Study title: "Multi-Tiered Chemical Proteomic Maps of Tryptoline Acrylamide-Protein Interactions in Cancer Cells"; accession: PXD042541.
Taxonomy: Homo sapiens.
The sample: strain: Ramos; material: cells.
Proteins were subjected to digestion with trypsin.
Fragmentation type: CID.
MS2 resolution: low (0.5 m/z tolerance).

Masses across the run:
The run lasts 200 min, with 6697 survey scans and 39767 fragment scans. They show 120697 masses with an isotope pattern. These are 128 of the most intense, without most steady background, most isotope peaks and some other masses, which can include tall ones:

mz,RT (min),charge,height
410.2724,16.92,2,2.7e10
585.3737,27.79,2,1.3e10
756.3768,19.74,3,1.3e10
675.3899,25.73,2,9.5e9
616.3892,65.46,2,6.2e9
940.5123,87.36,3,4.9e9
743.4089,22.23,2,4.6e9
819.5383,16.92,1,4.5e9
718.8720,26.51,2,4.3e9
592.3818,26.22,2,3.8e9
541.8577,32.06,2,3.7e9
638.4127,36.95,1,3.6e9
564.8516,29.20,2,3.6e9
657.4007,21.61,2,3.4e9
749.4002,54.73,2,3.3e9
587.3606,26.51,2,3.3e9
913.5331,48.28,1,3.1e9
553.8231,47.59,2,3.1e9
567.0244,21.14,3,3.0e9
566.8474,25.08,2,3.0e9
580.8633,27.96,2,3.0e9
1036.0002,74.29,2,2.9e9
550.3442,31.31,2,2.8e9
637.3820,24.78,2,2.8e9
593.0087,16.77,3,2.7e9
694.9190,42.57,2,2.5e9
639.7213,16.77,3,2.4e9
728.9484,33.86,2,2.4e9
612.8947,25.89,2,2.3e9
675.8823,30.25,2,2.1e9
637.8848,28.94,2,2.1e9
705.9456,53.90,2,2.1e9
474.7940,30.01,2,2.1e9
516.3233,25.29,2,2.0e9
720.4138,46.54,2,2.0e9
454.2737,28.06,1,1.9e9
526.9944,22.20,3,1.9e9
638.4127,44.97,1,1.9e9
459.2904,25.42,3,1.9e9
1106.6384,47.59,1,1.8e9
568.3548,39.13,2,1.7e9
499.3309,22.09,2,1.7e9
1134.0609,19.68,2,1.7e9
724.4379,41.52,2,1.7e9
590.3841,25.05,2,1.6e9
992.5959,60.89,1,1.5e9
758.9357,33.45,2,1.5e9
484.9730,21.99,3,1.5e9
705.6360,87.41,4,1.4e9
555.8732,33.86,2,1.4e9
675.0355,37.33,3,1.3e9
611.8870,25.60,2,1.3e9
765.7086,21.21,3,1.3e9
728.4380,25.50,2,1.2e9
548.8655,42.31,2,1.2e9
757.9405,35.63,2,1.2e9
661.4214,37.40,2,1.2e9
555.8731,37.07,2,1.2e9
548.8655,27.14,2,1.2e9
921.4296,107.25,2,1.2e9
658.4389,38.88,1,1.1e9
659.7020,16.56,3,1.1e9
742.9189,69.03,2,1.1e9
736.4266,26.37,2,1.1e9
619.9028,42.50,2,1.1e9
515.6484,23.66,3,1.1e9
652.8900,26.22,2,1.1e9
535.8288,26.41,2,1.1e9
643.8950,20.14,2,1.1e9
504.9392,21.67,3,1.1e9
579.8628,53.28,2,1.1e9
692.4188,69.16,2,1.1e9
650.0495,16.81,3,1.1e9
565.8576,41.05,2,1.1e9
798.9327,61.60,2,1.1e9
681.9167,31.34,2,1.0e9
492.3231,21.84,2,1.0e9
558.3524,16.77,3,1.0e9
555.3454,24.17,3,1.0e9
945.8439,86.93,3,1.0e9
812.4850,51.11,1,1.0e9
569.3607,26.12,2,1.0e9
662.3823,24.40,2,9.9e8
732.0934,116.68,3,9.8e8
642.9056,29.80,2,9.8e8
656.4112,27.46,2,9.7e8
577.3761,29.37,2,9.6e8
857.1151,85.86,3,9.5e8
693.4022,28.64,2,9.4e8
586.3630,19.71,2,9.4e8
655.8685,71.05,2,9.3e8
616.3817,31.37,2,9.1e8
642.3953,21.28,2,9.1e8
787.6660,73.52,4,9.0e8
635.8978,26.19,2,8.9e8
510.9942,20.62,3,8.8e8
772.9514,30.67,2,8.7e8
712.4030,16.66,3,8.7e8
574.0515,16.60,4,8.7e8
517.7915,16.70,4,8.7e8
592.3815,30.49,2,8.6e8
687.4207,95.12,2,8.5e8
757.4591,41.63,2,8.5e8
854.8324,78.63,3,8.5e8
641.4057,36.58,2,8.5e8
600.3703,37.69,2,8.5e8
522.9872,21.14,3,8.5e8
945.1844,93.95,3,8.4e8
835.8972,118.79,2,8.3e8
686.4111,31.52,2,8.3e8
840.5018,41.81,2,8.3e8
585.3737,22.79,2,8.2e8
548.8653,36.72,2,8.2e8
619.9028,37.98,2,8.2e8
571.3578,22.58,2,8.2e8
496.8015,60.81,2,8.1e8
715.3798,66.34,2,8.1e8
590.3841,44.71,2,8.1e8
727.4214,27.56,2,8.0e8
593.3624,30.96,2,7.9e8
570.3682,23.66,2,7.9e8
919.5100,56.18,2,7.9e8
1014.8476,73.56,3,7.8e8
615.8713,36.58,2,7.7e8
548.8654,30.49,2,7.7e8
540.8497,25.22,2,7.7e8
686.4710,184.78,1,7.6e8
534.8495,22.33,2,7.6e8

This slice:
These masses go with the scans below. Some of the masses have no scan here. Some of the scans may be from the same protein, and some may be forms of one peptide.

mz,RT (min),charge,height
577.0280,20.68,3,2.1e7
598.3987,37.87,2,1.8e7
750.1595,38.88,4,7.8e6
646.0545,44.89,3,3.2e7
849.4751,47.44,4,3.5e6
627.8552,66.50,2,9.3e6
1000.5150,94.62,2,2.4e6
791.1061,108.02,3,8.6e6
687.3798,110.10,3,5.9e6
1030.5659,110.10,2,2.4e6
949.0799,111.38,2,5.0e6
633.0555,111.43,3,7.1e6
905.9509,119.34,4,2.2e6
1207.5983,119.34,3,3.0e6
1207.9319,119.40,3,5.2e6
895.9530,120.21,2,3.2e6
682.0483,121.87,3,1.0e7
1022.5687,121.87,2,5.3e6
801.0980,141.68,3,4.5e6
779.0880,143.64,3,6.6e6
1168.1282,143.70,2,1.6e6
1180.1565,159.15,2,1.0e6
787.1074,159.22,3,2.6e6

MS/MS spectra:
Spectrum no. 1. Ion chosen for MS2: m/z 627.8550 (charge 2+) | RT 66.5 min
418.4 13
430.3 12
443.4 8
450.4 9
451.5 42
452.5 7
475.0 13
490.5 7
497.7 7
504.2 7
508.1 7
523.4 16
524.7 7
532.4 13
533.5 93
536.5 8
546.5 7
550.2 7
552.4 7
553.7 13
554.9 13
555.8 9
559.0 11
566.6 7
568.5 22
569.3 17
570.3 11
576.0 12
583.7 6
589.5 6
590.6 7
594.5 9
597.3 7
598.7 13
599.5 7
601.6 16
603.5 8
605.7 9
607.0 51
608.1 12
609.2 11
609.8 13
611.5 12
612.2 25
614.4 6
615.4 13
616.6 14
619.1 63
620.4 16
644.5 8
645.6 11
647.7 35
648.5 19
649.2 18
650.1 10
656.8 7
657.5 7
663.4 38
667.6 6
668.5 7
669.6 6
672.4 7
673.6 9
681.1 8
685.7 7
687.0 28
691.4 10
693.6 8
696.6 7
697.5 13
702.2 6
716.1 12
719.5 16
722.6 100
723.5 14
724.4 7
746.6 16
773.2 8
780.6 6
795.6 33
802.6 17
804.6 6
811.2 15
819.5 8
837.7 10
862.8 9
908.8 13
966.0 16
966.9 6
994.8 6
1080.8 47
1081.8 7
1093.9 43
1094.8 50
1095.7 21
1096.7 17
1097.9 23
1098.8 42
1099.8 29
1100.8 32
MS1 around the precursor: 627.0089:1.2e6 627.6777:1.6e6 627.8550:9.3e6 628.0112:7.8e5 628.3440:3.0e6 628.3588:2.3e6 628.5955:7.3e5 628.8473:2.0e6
Ions assigned:
  418.4 b1
  443.4 y4-NH3
  533.5 b2
  619.1 parent-H2O^2
  668.5 a3
  696.6 b3
  722.6 y6
  723.5 y6 M+1
  795.6 b4
  837.7 y7
  908.8 b5
  1080.8 b7
  1081.8 b7 M+1
Likeliest peptide: [+304.2071]-LDYVLGDR
P(correct): 98%
Competing matches: none

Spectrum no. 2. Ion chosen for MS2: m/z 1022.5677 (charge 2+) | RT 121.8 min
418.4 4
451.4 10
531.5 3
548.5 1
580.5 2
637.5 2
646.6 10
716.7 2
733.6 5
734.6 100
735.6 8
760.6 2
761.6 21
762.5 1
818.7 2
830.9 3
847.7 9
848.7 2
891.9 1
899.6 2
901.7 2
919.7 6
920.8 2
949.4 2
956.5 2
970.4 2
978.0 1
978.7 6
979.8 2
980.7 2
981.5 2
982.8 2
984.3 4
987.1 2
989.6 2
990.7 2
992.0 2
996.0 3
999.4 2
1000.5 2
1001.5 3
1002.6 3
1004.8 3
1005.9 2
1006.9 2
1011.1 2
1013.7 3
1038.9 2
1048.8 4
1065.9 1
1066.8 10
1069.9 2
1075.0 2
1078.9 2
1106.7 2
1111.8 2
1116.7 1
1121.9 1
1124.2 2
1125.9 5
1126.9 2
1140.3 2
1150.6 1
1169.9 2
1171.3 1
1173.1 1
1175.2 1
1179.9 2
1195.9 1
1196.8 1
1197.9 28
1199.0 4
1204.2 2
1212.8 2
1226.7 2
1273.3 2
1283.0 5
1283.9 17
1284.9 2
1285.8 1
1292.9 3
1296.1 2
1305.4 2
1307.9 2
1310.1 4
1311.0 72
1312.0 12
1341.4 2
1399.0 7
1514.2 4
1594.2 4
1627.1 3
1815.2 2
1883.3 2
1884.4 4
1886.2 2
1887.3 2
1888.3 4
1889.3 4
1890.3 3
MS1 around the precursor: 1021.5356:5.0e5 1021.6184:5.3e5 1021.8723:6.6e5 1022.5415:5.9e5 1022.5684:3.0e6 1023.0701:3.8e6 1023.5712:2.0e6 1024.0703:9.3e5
Ions assigned:
  418.4 b1
  451.4 y1
  531.5 b2
  637.5 y3
  646.6 b3
  716.7 y4-H2O
  733.6 a4
  734.6 y4
  735.6 y4 M+1
  761.6 b4
  762.5 b4 M+1
  847.7 y5
  848.7 y5 M+1
  901.7 b6-H2O
  919.7 b6
  920.8 b6 M+1
  978.7 y6
  979.8 y6 M+1
  1013.7 parent-H2O^2
  1048.8 b7-H2O
  1066.8 b7
  1125.9 y7
  1126.9 y7 M+1
  1169.9 a8
  1179.9 b8-H2O
  1197.9 b8
  1199.0 b8 M+1
  1226.7 y8
  1283.0 a9
  1283.9 y9
  1284.9 y9 M+1
  1292.9 b9-H2O
  1311.0 b9
  1312.0 b9 M+1
  1399.0 y10
  1594.2 b12
  1627.1 y12
Likeliest peptide: [+304.2071]-LLDDGTFMIPGEK[+304.2071]
P(correct): 99%
Competing matches: none

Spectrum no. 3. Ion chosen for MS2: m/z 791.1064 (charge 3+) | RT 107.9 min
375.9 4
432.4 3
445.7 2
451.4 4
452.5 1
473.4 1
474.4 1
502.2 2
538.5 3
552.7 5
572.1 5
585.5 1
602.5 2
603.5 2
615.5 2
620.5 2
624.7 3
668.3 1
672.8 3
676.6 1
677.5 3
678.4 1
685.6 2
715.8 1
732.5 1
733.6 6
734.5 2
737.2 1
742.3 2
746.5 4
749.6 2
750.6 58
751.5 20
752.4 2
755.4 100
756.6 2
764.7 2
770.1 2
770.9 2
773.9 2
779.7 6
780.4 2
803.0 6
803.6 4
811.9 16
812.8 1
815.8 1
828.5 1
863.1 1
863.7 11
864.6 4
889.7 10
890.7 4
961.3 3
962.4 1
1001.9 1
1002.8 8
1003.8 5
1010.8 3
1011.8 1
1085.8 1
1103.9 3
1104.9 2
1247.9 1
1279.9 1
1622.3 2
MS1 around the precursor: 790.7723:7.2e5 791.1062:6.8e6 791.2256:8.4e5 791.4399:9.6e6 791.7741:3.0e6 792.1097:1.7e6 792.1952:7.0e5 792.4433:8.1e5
Ions assigned:
  375.9 y4^2
  432.4 y5^2
  451.4 y1
  452.5 y1 M+1
  538.5 y2
  552.7 b8^2
  572.1 b9-H2O^2
  624.7 b10^2
  677.5 b4
  678.4 b4 M+1
  742.3 y11^2
  750.6 y4
  751.5 y4 M+1
  755.4 b12^2
  811.9 b13^2
  863.7 y5
  864.6 y5 M+1
  889.7 b6
  890.7 b6 M+1
  961.3 b16^2
  1002.8 b7
  1003.8 b7 M+1
  1010.8 y6
  1011.8 y6 M+1
  1103.9 b8
  1104.9 b8 M+1
Likeliest peptide: [+304.2071]-GGEELVLTGSNFLPDSK[+304.2071]
P(correct): 99%
Competing matches: none

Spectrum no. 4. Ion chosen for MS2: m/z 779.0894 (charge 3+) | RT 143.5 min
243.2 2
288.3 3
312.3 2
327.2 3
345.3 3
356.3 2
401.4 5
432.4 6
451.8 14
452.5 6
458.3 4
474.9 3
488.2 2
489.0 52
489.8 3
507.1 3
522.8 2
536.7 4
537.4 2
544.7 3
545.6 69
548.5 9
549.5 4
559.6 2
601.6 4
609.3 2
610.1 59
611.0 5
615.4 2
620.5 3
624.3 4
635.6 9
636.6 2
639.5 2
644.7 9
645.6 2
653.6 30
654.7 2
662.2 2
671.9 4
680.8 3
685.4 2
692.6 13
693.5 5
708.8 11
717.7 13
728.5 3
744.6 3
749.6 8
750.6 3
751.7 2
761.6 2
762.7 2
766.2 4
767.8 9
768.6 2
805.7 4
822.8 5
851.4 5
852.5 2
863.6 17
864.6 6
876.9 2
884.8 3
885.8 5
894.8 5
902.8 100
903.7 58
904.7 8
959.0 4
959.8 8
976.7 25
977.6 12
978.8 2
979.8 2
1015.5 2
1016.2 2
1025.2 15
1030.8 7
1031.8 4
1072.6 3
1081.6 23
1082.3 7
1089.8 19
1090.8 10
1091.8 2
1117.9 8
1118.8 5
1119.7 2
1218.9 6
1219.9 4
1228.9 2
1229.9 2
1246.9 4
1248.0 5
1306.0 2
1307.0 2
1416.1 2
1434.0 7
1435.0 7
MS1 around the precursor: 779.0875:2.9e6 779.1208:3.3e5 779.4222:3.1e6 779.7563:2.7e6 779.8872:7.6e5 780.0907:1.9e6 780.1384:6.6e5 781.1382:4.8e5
Ions assigned:
  288.3 y2
  401.4 y3
  451.8 y8^2
  489.0 b6^2
  545.6 b7^2
  548.5 y4
  559.6 y10^2
  610.1 b8^2
  620.5 b3
  635.6 y5
  636.6 y5 M+1
  644.7 b9-H2O^2
  653.6 b9^2
  680.8 y12^2
  692.6 y6
  693.5 y6 M+1
  708.8 b10-H2O^2
  717.7 b10^2
  749.6 b4
  750.6 b4 M+1
  766.2 b11^2
  805.7 y7
  822.8 b12^2
  863.6 b5
  864.6 b5 M+1
  884.8 y8-H2O
  902.8 y8
  903.7 y8 M+1
  976.7 b6
  977.6 b6 M+1
  1030.8 y9
  1031.8 y9 M+1
  1089.8 b7
  1090.8 b7 M+1
  1117.9 y10
  1118.8 y10 M+1
  1218.9 b8
  1219.9 b8 M+1
  1246.9 y11
  1306.0 b9
  1307.0 b9 M+1
  1434.0 b10
  1435.0 b10 M+1
Likeliest peptide: [+304.2071]-EDAENLLESQPLGSFLIR
P(correct): 99%
Competing matches: none

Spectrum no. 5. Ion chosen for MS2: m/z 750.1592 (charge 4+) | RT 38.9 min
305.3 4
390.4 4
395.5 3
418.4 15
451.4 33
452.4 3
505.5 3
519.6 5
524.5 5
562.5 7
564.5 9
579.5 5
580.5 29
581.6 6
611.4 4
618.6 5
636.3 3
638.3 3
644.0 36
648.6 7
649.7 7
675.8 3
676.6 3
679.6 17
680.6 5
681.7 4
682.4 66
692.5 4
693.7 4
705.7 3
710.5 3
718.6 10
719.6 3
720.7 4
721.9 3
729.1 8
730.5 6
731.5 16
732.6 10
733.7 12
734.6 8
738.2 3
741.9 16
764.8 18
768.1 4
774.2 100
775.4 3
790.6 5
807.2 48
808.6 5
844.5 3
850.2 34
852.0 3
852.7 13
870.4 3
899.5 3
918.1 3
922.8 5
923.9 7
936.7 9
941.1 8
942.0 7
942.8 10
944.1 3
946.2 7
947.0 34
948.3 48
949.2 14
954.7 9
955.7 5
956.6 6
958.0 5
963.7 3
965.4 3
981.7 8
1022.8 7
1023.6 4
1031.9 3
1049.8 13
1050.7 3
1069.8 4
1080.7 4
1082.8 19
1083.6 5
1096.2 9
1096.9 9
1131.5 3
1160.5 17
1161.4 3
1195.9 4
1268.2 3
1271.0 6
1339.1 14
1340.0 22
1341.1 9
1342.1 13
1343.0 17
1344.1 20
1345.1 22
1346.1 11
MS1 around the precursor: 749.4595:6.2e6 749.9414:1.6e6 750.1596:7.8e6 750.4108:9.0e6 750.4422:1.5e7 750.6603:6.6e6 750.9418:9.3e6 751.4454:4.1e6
Ions assigned:
  451.4 y1
  452.4 y1 M+1
  562.5 y2-H2O
  580.5 y2
  581.6 y2 M+1
  644.0 b11^3
  679.6 y3
  680.6 y3 M+1
  682.4 b12^3
  731.5 b13^3
  774.2 b14^3
  807.2 b15^3
  850.2 y11^2
  936.7 b3
  954.7 y5
  955.7 y5 M+1
  1069.8 y6
  1096.2 b13^2
  1160.5 b14^2
Likeliest peptide: [+304.2071]-K[+304.2071]QASIYRDENDDFQVEK[+304.2071]
P(correct): 99%
Competing matches: none

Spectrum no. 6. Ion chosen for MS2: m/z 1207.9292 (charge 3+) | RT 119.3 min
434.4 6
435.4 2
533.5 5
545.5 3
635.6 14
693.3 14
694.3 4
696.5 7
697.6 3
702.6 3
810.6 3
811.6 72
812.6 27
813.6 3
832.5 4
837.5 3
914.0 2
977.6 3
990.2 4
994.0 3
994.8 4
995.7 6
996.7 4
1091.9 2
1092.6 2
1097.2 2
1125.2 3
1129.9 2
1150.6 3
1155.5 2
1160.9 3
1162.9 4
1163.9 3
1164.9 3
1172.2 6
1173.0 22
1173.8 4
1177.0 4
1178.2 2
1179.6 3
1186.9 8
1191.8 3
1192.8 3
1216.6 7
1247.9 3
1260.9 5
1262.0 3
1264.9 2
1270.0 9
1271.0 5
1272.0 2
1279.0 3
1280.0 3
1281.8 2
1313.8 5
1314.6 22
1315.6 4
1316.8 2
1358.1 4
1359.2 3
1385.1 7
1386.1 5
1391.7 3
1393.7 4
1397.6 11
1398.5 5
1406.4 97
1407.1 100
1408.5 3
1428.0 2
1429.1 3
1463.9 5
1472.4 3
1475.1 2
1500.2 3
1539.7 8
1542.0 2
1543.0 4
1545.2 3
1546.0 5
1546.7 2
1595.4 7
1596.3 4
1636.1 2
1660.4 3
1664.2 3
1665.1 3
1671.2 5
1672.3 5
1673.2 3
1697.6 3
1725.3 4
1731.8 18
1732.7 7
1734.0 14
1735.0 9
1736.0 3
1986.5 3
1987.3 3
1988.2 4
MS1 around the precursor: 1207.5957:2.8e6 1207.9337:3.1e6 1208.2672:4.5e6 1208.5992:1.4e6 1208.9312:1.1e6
Ions assigned:
  434.4 b1
  435.4 b1 M+1
  533.5 b2
  693.3 y8^2
  696.5 b3
  697.6 b3 M+1
  811.6 b4
  812.6 b4 M+1
  977.6 b6-H2O
  995.7 b6
  996.7 b6 M+1
  1173.0 y15^2
  1191.8 b8
  1314.6 y18^2
  1397.6 y20-H2O^2
  1406.4 y20^2
  1463.9 y21^2
Likeliest peptide: [+304.2071]-EVYDPSPVSPFIC[+57.0215]YYDDK[+304.2071]YEIQ[+0.9840]ER
P(correct): 50%
Competing matches: none

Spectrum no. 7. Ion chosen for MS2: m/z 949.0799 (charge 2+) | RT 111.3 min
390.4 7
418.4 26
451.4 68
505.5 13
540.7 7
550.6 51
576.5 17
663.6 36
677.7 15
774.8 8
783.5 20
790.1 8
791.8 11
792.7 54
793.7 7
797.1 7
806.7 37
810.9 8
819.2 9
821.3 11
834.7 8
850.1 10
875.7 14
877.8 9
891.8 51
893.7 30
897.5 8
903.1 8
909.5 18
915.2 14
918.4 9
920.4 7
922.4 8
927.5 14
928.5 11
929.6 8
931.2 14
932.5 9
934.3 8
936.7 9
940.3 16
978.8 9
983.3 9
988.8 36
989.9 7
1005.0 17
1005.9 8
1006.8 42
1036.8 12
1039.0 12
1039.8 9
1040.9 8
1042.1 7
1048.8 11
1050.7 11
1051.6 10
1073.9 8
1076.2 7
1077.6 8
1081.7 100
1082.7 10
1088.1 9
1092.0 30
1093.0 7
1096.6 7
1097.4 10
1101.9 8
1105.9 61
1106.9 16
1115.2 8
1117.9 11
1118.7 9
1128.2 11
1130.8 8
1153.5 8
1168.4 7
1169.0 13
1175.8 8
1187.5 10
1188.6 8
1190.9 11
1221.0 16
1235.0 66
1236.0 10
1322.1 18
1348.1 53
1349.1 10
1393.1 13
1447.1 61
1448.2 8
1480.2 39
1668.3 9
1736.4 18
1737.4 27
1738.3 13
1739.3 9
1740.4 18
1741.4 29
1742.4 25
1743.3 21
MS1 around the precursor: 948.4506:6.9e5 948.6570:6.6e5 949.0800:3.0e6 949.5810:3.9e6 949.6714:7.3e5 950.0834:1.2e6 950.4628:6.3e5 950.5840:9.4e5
Ions assigned:
  390.4 a1
  418.4 b1
  451.4 y1
  505.5 b2
  550.6 y2
  576.5 b3
  663.6 y3
  677.7 b4
  792.7 y4
  793.7 y4 M+1
  806.7 b5
  875.7 b6-H2O
  891.8 y5
  893.7 b6
  940.3 parent-H2O^2
  988.8 b7-H2O
  989.9 b7-H2O M+1
  1005.0 y6
  1005.9 y6 M+1
  1006.8 b7
  1073.9 y7-H2O
  1092.0 y7
  1093.0 y7 M+1
  1105.9 b8
  1106.9 b8 M+1
  1221.0 y8
  1235.0 b9
  1236.0 b9 M+1
  1322.1 y9
  1348.1 b10
  1349.1 b10 M+1
  1393.1 y10
  1447.1 b11
  1448.2 b11 M+1
  1480.2 y11
Likeliest peptide: [+304.2071]-LSATESIVEIVK[+304.2071]
P(correct): 99%
Competing matches: none

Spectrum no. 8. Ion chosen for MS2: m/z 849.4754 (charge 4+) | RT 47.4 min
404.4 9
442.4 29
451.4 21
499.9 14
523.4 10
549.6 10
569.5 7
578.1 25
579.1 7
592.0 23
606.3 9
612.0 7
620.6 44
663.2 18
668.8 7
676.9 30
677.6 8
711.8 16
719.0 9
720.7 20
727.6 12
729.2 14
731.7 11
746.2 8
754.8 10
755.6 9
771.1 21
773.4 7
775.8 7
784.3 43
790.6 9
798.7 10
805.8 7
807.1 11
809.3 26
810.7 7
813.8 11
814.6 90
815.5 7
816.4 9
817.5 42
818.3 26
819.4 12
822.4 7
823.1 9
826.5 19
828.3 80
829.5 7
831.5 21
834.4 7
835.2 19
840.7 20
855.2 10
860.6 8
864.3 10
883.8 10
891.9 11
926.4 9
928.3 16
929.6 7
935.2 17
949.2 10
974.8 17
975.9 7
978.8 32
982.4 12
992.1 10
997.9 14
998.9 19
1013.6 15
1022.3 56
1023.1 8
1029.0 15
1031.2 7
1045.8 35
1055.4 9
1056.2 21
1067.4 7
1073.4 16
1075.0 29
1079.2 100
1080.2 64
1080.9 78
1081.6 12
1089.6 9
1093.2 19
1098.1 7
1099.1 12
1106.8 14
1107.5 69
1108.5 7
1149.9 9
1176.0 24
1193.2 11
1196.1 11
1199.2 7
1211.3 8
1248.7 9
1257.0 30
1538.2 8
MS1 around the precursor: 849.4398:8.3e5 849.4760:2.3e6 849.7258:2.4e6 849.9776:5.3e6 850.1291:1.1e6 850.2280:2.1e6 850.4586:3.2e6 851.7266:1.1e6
Ions assigned:
  404.4 b1
  442.4 y2^2
  451.4 y1
  499.9 y3^2
  592.0 b8^2
  620.6 b9^2
  676.9 b10^2
  720.7 b11^2
  727.6 y7^2
  771.1 y8^2
  784.3 y16^3
  860.6 b5
  864.3 b14^2
  883.8 y2
  928.3 b15^2
  935.2 y11^2
  978.8 y12^2
  1022.3 y13^2
  1093.2 b18^2
  1107.5 y15^2
  1149.9 b19^2
  1176.0 y16^2
  1199.2 b20^2
  1211.3 y17^2
  1257.0 b21^2
Likeliest peptide: [+304.2071]-VQAQENAHGLSSSLQSNELVDK[+304.2071]K[+304.2071]
P(correct): 99%
Competing matches: none

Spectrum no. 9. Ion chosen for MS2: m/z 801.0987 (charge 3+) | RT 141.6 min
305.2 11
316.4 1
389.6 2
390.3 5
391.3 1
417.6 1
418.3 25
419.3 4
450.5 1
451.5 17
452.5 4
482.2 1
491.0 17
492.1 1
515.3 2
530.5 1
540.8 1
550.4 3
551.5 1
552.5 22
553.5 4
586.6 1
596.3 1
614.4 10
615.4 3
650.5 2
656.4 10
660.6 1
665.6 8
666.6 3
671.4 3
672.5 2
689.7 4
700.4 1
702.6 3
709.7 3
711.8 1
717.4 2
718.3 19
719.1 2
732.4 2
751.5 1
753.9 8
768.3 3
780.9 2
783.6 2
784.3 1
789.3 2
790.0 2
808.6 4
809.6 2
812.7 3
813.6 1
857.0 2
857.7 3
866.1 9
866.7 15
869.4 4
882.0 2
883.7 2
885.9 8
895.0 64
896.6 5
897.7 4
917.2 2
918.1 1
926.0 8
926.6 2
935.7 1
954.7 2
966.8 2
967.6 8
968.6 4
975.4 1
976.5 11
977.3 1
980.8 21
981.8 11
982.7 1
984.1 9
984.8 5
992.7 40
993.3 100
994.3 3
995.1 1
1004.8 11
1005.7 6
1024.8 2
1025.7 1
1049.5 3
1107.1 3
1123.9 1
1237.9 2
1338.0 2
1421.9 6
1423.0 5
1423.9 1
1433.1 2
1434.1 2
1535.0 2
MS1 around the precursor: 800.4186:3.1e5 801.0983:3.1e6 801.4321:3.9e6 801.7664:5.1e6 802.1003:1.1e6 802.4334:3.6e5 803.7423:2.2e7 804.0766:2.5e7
Ions assigned:
  305.2 b2
  390.3 a3
  418.3 b3
  419.3 b3 M+1
  451.5 y1
  452.5 y1 M+1
  491.0 y6^2
  552.5 y2
  553.5 y2 M+1
  614.4 b5
  615.4 b5 M+1
  665.6 y3
  666.6 y3 M+1
  671.4 b6
  672.5 b6 M+1
  689.7 y10^2
  702.6 b15-H2O^2
  718.3 y11^2
  753.9 y12^2
  789.3 y13^2
  812.7 y4
  813.6 y4 M+1
  866.1 y15^2
  896.6 b9
  926.0 b19^2
  967.6 b10
  968.6 b10 M+1
  980.8 y6
  981.8 y6 M+1
  992.7 y18^2
  1049.5 y19^2
  1421.9 b15
  1423.0 b15 M+1
Likeliest peptide: [+42.0106]-M[+15.9949]DLPVGPGAAGPSNVPAFLTK[+304.2071]
P(correct): 99%
Competing matches: none

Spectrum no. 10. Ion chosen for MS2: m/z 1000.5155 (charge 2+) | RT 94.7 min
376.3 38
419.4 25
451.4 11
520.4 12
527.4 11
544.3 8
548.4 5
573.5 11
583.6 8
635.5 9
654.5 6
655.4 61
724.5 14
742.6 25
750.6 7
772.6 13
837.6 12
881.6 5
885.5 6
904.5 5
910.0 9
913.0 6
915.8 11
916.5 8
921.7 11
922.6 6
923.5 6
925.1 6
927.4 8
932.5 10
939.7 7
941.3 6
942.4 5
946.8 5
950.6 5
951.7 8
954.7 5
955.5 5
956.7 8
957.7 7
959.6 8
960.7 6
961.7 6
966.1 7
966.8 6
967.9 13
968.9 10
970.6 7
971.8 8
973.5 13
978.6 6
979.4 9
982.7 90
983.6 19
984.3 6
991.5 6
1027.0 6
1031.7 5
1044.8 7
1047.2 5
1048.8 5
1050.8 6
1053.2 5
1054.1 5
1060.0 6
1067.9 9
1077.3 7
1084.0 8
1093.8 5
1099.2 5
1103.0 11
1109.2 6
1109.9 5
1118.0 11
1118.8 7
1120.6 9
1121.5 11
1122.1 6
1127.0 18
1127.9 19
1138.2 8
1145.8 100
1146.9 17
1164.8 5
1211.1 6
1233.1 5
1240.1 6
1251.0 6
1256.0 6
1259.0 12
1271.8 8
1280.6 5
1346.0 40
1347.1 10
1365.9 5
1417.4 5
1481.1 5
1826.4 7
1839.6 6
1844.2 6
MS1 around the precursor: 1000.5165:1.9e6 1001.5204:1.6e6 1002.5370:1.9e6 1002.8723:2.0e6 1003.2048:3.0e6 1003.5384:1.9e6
Ions assigned: no ion series assigned
Likeliest peptide: unassigned

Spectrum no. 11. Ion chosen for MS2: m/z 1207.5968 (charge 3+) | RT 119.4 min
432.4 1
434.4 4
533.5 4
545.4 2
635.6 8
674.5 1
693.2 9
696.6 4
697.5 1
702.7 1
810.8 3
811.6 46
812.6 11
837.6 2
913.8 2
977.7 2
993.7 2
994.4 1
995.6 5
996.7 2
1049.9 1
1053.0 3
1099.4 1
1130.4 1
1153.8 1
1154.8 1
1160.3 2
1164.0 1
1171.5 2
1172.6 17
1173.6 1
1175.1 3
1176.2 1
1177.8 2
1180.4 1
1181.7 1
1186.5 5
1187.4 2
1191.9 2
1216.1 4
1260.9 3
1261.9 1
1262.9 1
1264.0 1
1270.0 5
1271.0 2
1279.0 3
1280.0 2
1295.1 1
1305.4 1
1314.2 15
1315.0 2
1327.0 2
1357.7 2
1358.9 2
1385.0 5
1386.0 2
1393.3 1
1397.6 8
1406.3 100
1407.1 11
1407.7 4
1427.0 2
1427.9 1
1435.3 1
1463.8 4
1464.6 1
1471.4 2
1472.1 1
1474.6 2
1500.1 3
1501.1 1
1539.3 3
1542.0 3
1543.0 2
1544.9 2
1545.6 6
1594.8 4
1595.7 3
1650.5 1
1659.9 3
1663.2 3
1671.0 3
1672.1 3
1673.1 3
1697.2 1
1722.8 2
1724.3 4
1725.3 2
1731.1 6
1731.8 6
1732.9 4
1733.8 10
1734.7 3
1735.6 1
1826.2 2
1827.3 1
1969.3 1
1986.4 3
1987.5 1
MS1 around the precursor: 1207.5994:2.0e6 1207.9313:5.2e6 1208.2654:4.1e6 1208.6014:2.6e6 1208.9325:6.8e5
Ions assigned:
  434.4 b1
  533.5 b2
  635.6 y7^2
  693.2 y8^2
  696.6 b3
  697.5 b3 M+1
  811.6 b4
  812.6 b4 M+1
  995.6 b6
  996.7 b6 M+1
  1191.9 b8
  1260.9 b9-H2O
  1261.9 b9-H2O M+1
  1270.0 y7
  1271.0 y7 M+1
  1279.0 b9
  1280.0 b9 M+1
  1385.0 y8
  1386.0 y8 M+1
  1500.1 y9
  1501.1 y9 M+1
  1724.3 b23^2
Likeliest peptide: [+304.2071]-EVYDPSPVSPFIC[+57.0215]YYDDK[+304.2071]YEIQER
P(correct): 99%
Competing matches: none

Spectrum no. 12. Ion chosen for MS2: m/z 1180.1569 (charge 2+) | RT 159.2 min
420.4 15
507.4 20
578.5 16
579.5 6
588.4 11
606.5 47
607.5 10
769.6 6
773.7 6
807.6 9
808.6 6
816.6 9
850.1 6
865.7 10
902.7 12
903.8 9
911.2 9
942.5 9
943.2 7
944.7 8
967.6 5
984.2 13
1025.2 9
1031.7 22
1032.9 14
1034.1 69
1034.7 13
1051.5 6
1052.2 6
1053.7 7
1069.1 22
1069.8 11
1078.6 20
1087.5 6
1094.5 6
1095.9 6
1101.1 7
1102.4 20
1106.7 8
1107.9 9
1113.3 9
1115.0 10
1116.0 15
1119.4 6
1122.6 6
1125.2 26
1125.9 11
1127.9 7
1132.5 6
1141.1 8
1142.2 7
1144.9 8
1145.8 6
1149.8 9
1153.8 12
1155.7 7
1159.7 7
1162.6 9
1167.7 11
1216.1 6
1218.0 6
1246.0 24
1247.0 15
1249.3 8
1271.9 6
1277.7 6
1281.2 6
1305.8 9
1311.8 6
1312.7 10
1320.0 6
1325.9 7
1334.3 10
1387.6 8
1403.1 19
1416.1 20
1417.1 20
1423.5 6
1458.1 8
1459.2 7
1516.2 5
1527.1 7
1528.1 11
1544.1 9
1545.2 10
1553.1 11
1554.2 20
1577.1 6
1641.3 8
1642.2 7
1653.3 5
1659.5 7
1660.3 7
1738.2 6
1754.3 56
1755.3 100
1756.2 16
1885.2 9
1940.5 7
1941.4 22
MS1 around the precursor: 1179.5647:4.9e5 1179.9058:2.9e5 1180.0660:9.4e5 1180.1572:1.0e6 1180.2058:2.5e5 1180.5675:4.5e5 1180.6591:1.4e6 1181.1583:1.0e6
Ions assigned:
  420.4 b1
  507.4 b2
  578.5 a3
  588.4 b3-H2O
  606.5 b3
  607.5 b3 M+1
  773.7 y7
  816.6 b5
  902.7 y8
  944.7 b6
  1031.7 y9
  1311.8 b10-NH3
  1754.3 y16
Likeliest peptide: [+304.2071]-DSVPIQGITLEEVSEIIGR
P(correct): 99%
Competing matches: none

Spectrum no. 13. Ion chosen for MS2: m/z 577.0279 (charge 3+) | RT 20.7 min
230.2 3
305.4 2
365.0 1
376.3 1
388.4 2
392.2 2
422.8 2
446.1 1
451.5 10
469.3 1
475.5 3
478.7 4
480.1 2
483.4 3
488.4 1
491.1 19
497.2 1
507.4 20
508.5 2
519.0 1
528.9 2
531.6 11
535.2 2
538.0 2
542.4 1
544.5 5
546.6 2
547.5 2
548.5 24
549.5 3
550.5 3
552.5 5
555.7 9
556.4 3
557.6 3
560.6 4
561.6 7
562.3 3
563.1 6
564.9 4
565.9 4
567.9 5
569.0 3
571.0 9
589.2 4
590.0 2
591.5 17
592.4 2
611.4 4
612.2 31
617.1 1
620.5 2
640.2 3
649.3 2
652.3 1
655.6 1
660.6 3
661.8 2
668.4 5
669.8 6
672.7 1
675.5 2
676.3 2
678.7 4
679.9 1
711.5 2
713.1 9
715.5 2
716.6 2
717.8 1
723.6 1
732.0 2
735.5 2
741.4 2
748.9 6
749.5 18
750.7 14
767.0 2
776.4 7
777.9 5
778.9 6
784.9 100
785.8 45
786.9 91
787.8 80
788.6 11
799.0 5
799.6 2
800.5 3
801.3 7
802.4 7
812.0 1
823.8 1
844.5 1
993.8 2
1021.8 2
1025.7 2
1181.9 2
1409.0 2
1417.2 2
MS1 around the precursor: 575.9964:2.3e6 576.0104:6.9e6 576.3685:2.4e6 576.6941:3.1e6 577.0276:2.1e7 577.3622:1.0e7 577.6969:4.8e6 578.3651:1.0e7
Ions assigned:
  392.2 b1
  451.5 y1
  491.1 y3^2
  507.4 b2
  508.5 b2 M+1
  531.6 y2-NH3
  548.5 y2
  549.5 y2 M+1
  555.7 y4^2
  591.5 b5^2
  612.2 y5^2
  640.2 b6^2
  669.8 y6^2
  749.5 b4
  1181.9 b5
Likeliest peptide: [+304.2071]-SDIEK[+304.2071]PK[+304.2071]
P(correct): 99%
Competing matches: none

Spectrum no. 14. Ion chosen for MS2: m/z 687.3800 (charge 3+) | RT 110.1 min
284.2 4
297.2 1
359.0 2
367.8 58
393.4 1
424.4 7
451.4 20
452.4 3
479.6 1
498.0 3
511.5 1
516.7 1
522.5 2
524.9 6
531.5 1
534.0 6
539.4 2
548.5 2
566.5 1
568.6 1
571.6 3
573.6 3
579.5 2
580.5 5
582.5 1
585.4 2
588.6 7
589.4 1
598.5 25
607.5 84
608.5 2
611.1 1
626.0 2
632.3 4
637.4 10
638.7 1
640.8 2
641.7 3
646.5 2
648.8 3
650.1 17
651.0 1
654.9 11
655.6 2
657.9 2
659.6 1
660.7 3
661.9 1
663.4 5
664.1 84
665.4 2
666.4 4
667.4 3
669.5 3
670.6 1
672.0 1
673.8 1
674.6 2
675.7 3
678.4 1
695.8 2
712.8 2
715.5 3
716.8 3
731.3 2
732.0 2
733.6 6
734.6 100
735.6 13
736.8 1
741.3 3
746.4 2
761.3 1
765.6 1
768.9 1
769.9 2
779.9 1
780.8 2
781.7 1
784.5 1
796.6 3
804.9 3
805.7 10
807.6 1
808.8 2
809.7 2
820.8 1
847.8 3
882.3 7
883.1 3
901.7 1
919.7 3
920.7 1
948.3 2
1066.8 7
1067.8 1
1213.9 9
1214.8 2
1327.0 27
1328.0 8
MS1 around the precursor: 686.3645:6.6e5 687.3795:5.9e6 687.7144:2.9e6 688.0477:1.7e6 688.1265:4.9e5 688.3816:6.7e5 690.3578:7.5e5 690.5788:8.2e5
Against scan 2, this peptide measures about 16.00 Da heavier. The peaks in common include scan 2's b3, b6, b7, y1, y3, y4 and y5. Moved by the same mass: scan 2's b8 to 1213.9, b9 to 1327.0.
Ions assigned:
  367.8 y4^2
  424.4 y5^2
  451.4 y1
  452.4 y1 M+1
  498.0 y6^2
  524.9 b7-H2O^2
  534.0 b7^2
  571.6 y7^2
  580.5 y2
  598.5 b8-H2O^2
  607.5 b8^2
  637.4 y3
  646.5 b3
  654.9 b9-H2O^2
  664.1 b9^2
  734.6 y4
  735.6 y4 M+1
  796.6 b12-H2O^2
  805.7 b12^2
  847.8 y5
  919.7 b6
  920.7 b6 M+1
  1066.8 b7
  1067.8 b7 M+1
  1213.9 b8
  1214.8 b8 M+1
  1327.0 b9
  1328.0 b9 M+1
Likeliest peptide: [+304.2071]-LLDDGTFM[+15.9949]IPGEK[+304.2071]
P(correct): 99%
Competing matches: none

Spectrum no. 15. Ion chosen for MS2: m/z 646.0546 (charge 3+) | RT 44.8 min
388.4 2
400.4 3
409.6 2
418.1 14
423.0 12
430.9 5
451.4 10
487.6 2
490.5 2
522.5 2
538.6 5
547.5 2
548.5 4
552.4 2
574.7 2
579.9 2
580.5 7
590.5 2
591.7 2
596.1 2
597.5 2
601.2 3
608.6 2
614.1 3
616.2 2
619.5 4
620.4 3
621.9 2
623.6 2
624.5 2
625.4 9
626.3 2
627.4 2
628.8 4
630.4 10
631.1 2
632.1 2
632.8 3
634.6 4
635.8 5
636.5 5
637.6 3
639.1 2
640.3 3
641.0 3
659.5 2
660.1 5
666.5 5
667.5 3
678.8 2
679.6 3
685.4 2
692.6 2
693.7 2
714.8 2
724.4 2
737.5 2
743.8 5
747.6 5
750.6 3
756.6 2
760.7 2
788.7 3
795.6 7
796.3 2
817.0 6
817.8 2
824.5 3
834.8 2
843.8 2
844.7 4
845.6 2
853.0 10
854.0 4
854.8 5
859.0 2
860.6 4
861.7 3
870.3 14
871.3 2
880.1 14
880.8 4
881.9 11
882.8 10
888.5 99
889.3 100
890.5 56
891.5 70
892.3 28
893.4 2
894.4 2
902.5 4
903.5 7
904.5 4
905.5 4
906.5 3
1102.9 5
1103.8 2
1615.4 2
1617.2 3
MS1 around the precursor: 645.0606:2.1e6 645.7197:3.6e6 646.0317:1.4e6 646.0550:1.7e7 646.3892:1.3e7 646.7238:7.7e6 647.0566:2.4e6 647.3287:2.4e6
Ions assigned:
  418.1 y4^2
  430.9 b5^2
  619.5 b3
  659.5 y8^2
  747.6 b4
  860.6 b5
  881.9 b10^2
Likeliest peptide: [+304.2071]-GQEQLLENIK[+304.2071]R
P(correct): 90%
Competing matches: none

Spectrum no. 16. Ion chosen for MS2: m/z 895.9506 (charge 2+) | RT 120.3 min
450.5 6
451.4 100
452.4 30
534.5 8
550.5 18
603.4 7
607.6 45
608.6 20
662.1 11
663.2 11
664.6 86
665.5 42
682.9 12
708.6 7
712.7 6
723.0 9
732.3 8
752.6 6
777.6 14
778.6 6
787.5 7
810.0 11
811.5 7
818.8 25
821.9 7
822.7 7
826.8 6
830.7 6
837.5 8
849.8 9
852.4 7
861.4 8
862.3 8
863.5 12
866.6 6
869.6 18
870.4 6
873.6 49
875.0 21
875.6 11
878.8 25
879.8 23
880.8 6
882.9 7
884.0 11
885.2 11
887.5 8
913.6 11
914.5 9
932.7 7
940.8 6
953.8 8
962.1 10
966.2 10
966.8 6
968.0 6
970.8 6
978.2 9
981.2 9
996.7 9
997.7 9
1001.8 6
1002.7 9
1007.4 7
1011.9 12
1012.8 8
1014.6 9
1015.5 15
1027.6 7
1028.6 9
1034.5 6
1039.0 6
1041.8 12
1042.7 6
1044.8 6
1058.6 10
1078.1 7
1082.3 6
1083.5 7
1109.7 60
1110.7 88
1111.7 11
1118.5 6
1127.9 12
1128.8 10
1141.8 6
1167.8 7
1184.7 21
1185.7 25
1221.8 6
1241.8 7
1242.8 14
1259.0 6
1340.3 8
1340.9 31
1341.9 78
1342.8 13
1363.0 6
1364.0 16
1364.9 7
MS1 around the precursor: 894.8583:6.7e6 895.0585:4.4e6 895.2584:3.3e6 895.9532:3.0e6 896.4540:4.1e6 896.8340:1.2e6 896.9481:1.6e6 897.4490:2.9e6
Ions assigned:
  451.4 y1
  452.4 y1 M+1
  534.5 b4
  550.5 y2
  603.4 b5-H2O
  607.6 y3
  608.6 y3 M+1
  664.6 y4
  665.5 y4 M+1
  732.3 b6-H2O
  777.6 y5
  778.6 y5 M+1
  878.8 y6
  913.6 b7
  1014.6 b8
  1041.8 y7
  1042.7 y7 M+1
  1109.7 b9-H2O
  1184.7 b10
  1241.8 b11
  1340.9 b12
Likeliest peptide: [+42.0106]-SSMWSEYTIGGVK[+304.2071]
P(correct): 99%
Competing matches: none

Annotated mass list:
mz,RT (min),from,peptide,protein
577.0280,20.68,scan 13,[+304.2071]-SDIEK[+304.2071]PK[+304.2071],ZCCHC7
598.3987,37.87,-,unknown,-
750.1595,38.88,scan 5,[+304.2071]-K[+304.2071]QASIYRDENDDFQVEK[+304.2071],BRIP1
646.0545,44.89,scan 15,[+304.2071]-GQEQLLENIK[+304.2071]R,HSF1
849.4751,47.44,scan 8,[+304.2071]-VQAQENAHGLSSSLQSNELVDK[+304.2071]K[+304.2071],ZCCHC7
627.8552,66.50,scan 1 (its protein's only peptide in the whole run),[+304.2071]-LDYVLGDR,APEX2 (rests on one peptide)
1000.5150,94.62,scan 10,unknown,-
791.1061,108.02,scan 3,[+304.2071]-GGEELVLTGSNFLPDSK[+304.2071],NFATC4
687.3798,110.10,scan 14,[+304.2071]-LLDDGTFM[+15.9949]IPGEK[+304.2071],HSH2D
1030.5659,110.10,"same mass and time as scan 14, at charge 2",[+304.2071]-LLDDGTFM[+15.9949]IPGEK[+304.2071],HSH2D
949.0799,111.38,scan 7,[+304.2071]-LSATESIVEIVK[+304.2071],EIF4G3
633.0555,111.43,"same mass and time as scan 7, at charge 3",[+304.2071]-LSATESIVEIVK[+304.2071],EIF4G3
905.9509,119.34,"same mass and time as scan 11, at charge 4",[+304.2071]-EVYDPSPVSPFIC[+57.0215]YYDDK[+304.2071]YEIQER,ZCCHC7
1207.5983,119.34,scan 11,[+304.2071]-EVYDPSPVSPFIC[+57.0215]YYDDK[+304.2071]YEIQER,ZCCHC7
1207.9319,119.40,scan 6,[+304.2071]-EVYDPSPVSPFIC[+57.0215]YYDDK[+304.2071]YEIQ[+0.9840]ER (uncertain),"ZCCHC7, if the peptide is right"
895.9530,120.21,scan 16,[+42.0106]-SSMWSEYTIGGVK[+304.2071],BRIP1
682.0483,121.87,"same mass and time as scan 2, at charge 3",[+304.2071]-LLDDGTFMIPGEK[+304.2071],HSH2D
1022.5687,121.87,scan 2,[+304.2071]-LLDDGTFMIPGEK[+304.2071],HSH2D
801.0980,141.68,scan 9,[+42.0106]-M[+15.9949]DLPVGPGAAGPSNVPAFLTK[+304.2071],HSF1
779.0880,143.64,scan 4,[+304.2071]-EDAENLLESQPLGSFLIR,HSH2D
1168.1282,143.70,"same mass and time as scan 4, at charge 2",[+304.2071]-EDAENLLESQPLGSFLIR,HSH2D
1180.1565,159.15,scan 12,[+304.2071]-DSVPIQGITLEEVSEIIGR,NFATC4
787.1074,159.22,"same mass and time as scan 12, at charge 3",[+304.2071]-DSVPIQGITLEEVSEIIGR,NFATC4

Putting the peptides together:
- Scans 2, 4 and 14: 2 peptides of Hematopoietic SH2 domain-containing protein (HSH2D, Q96JZ2). These scans cover residues 42-59 and 84-96 of its 352 residues.
- Scans 3 and 12: 2 peptides of Nuclear factor of activated T-cells, cytoplasmic 4 (NFATC4, Q14934). These scans cover residues 600-616 and 869-887 of its 902 residues.
- Scans 5 and 16: 2 peptides of Fanconi anemia group J protein (BRIP1, Q9BX63). These scans cover residues 2-14 and 142-158 of its 1249 residues.
- Scans 8, 11 and 13: 3 peptides of Zinc finger CCHC domain-containing protein 7 (ZCCHC7, Q8N3Z6). These scans cover residues 110-132, 135-141 and 367-390 of its 543 residues. Scan 6 may belong here too.
- Scans 9 and 15: 2 peptides of Heat shock factor protein 1 (HSF1, Q00613). These scans cover residues 1-21 and 107-117 of its 529 residues.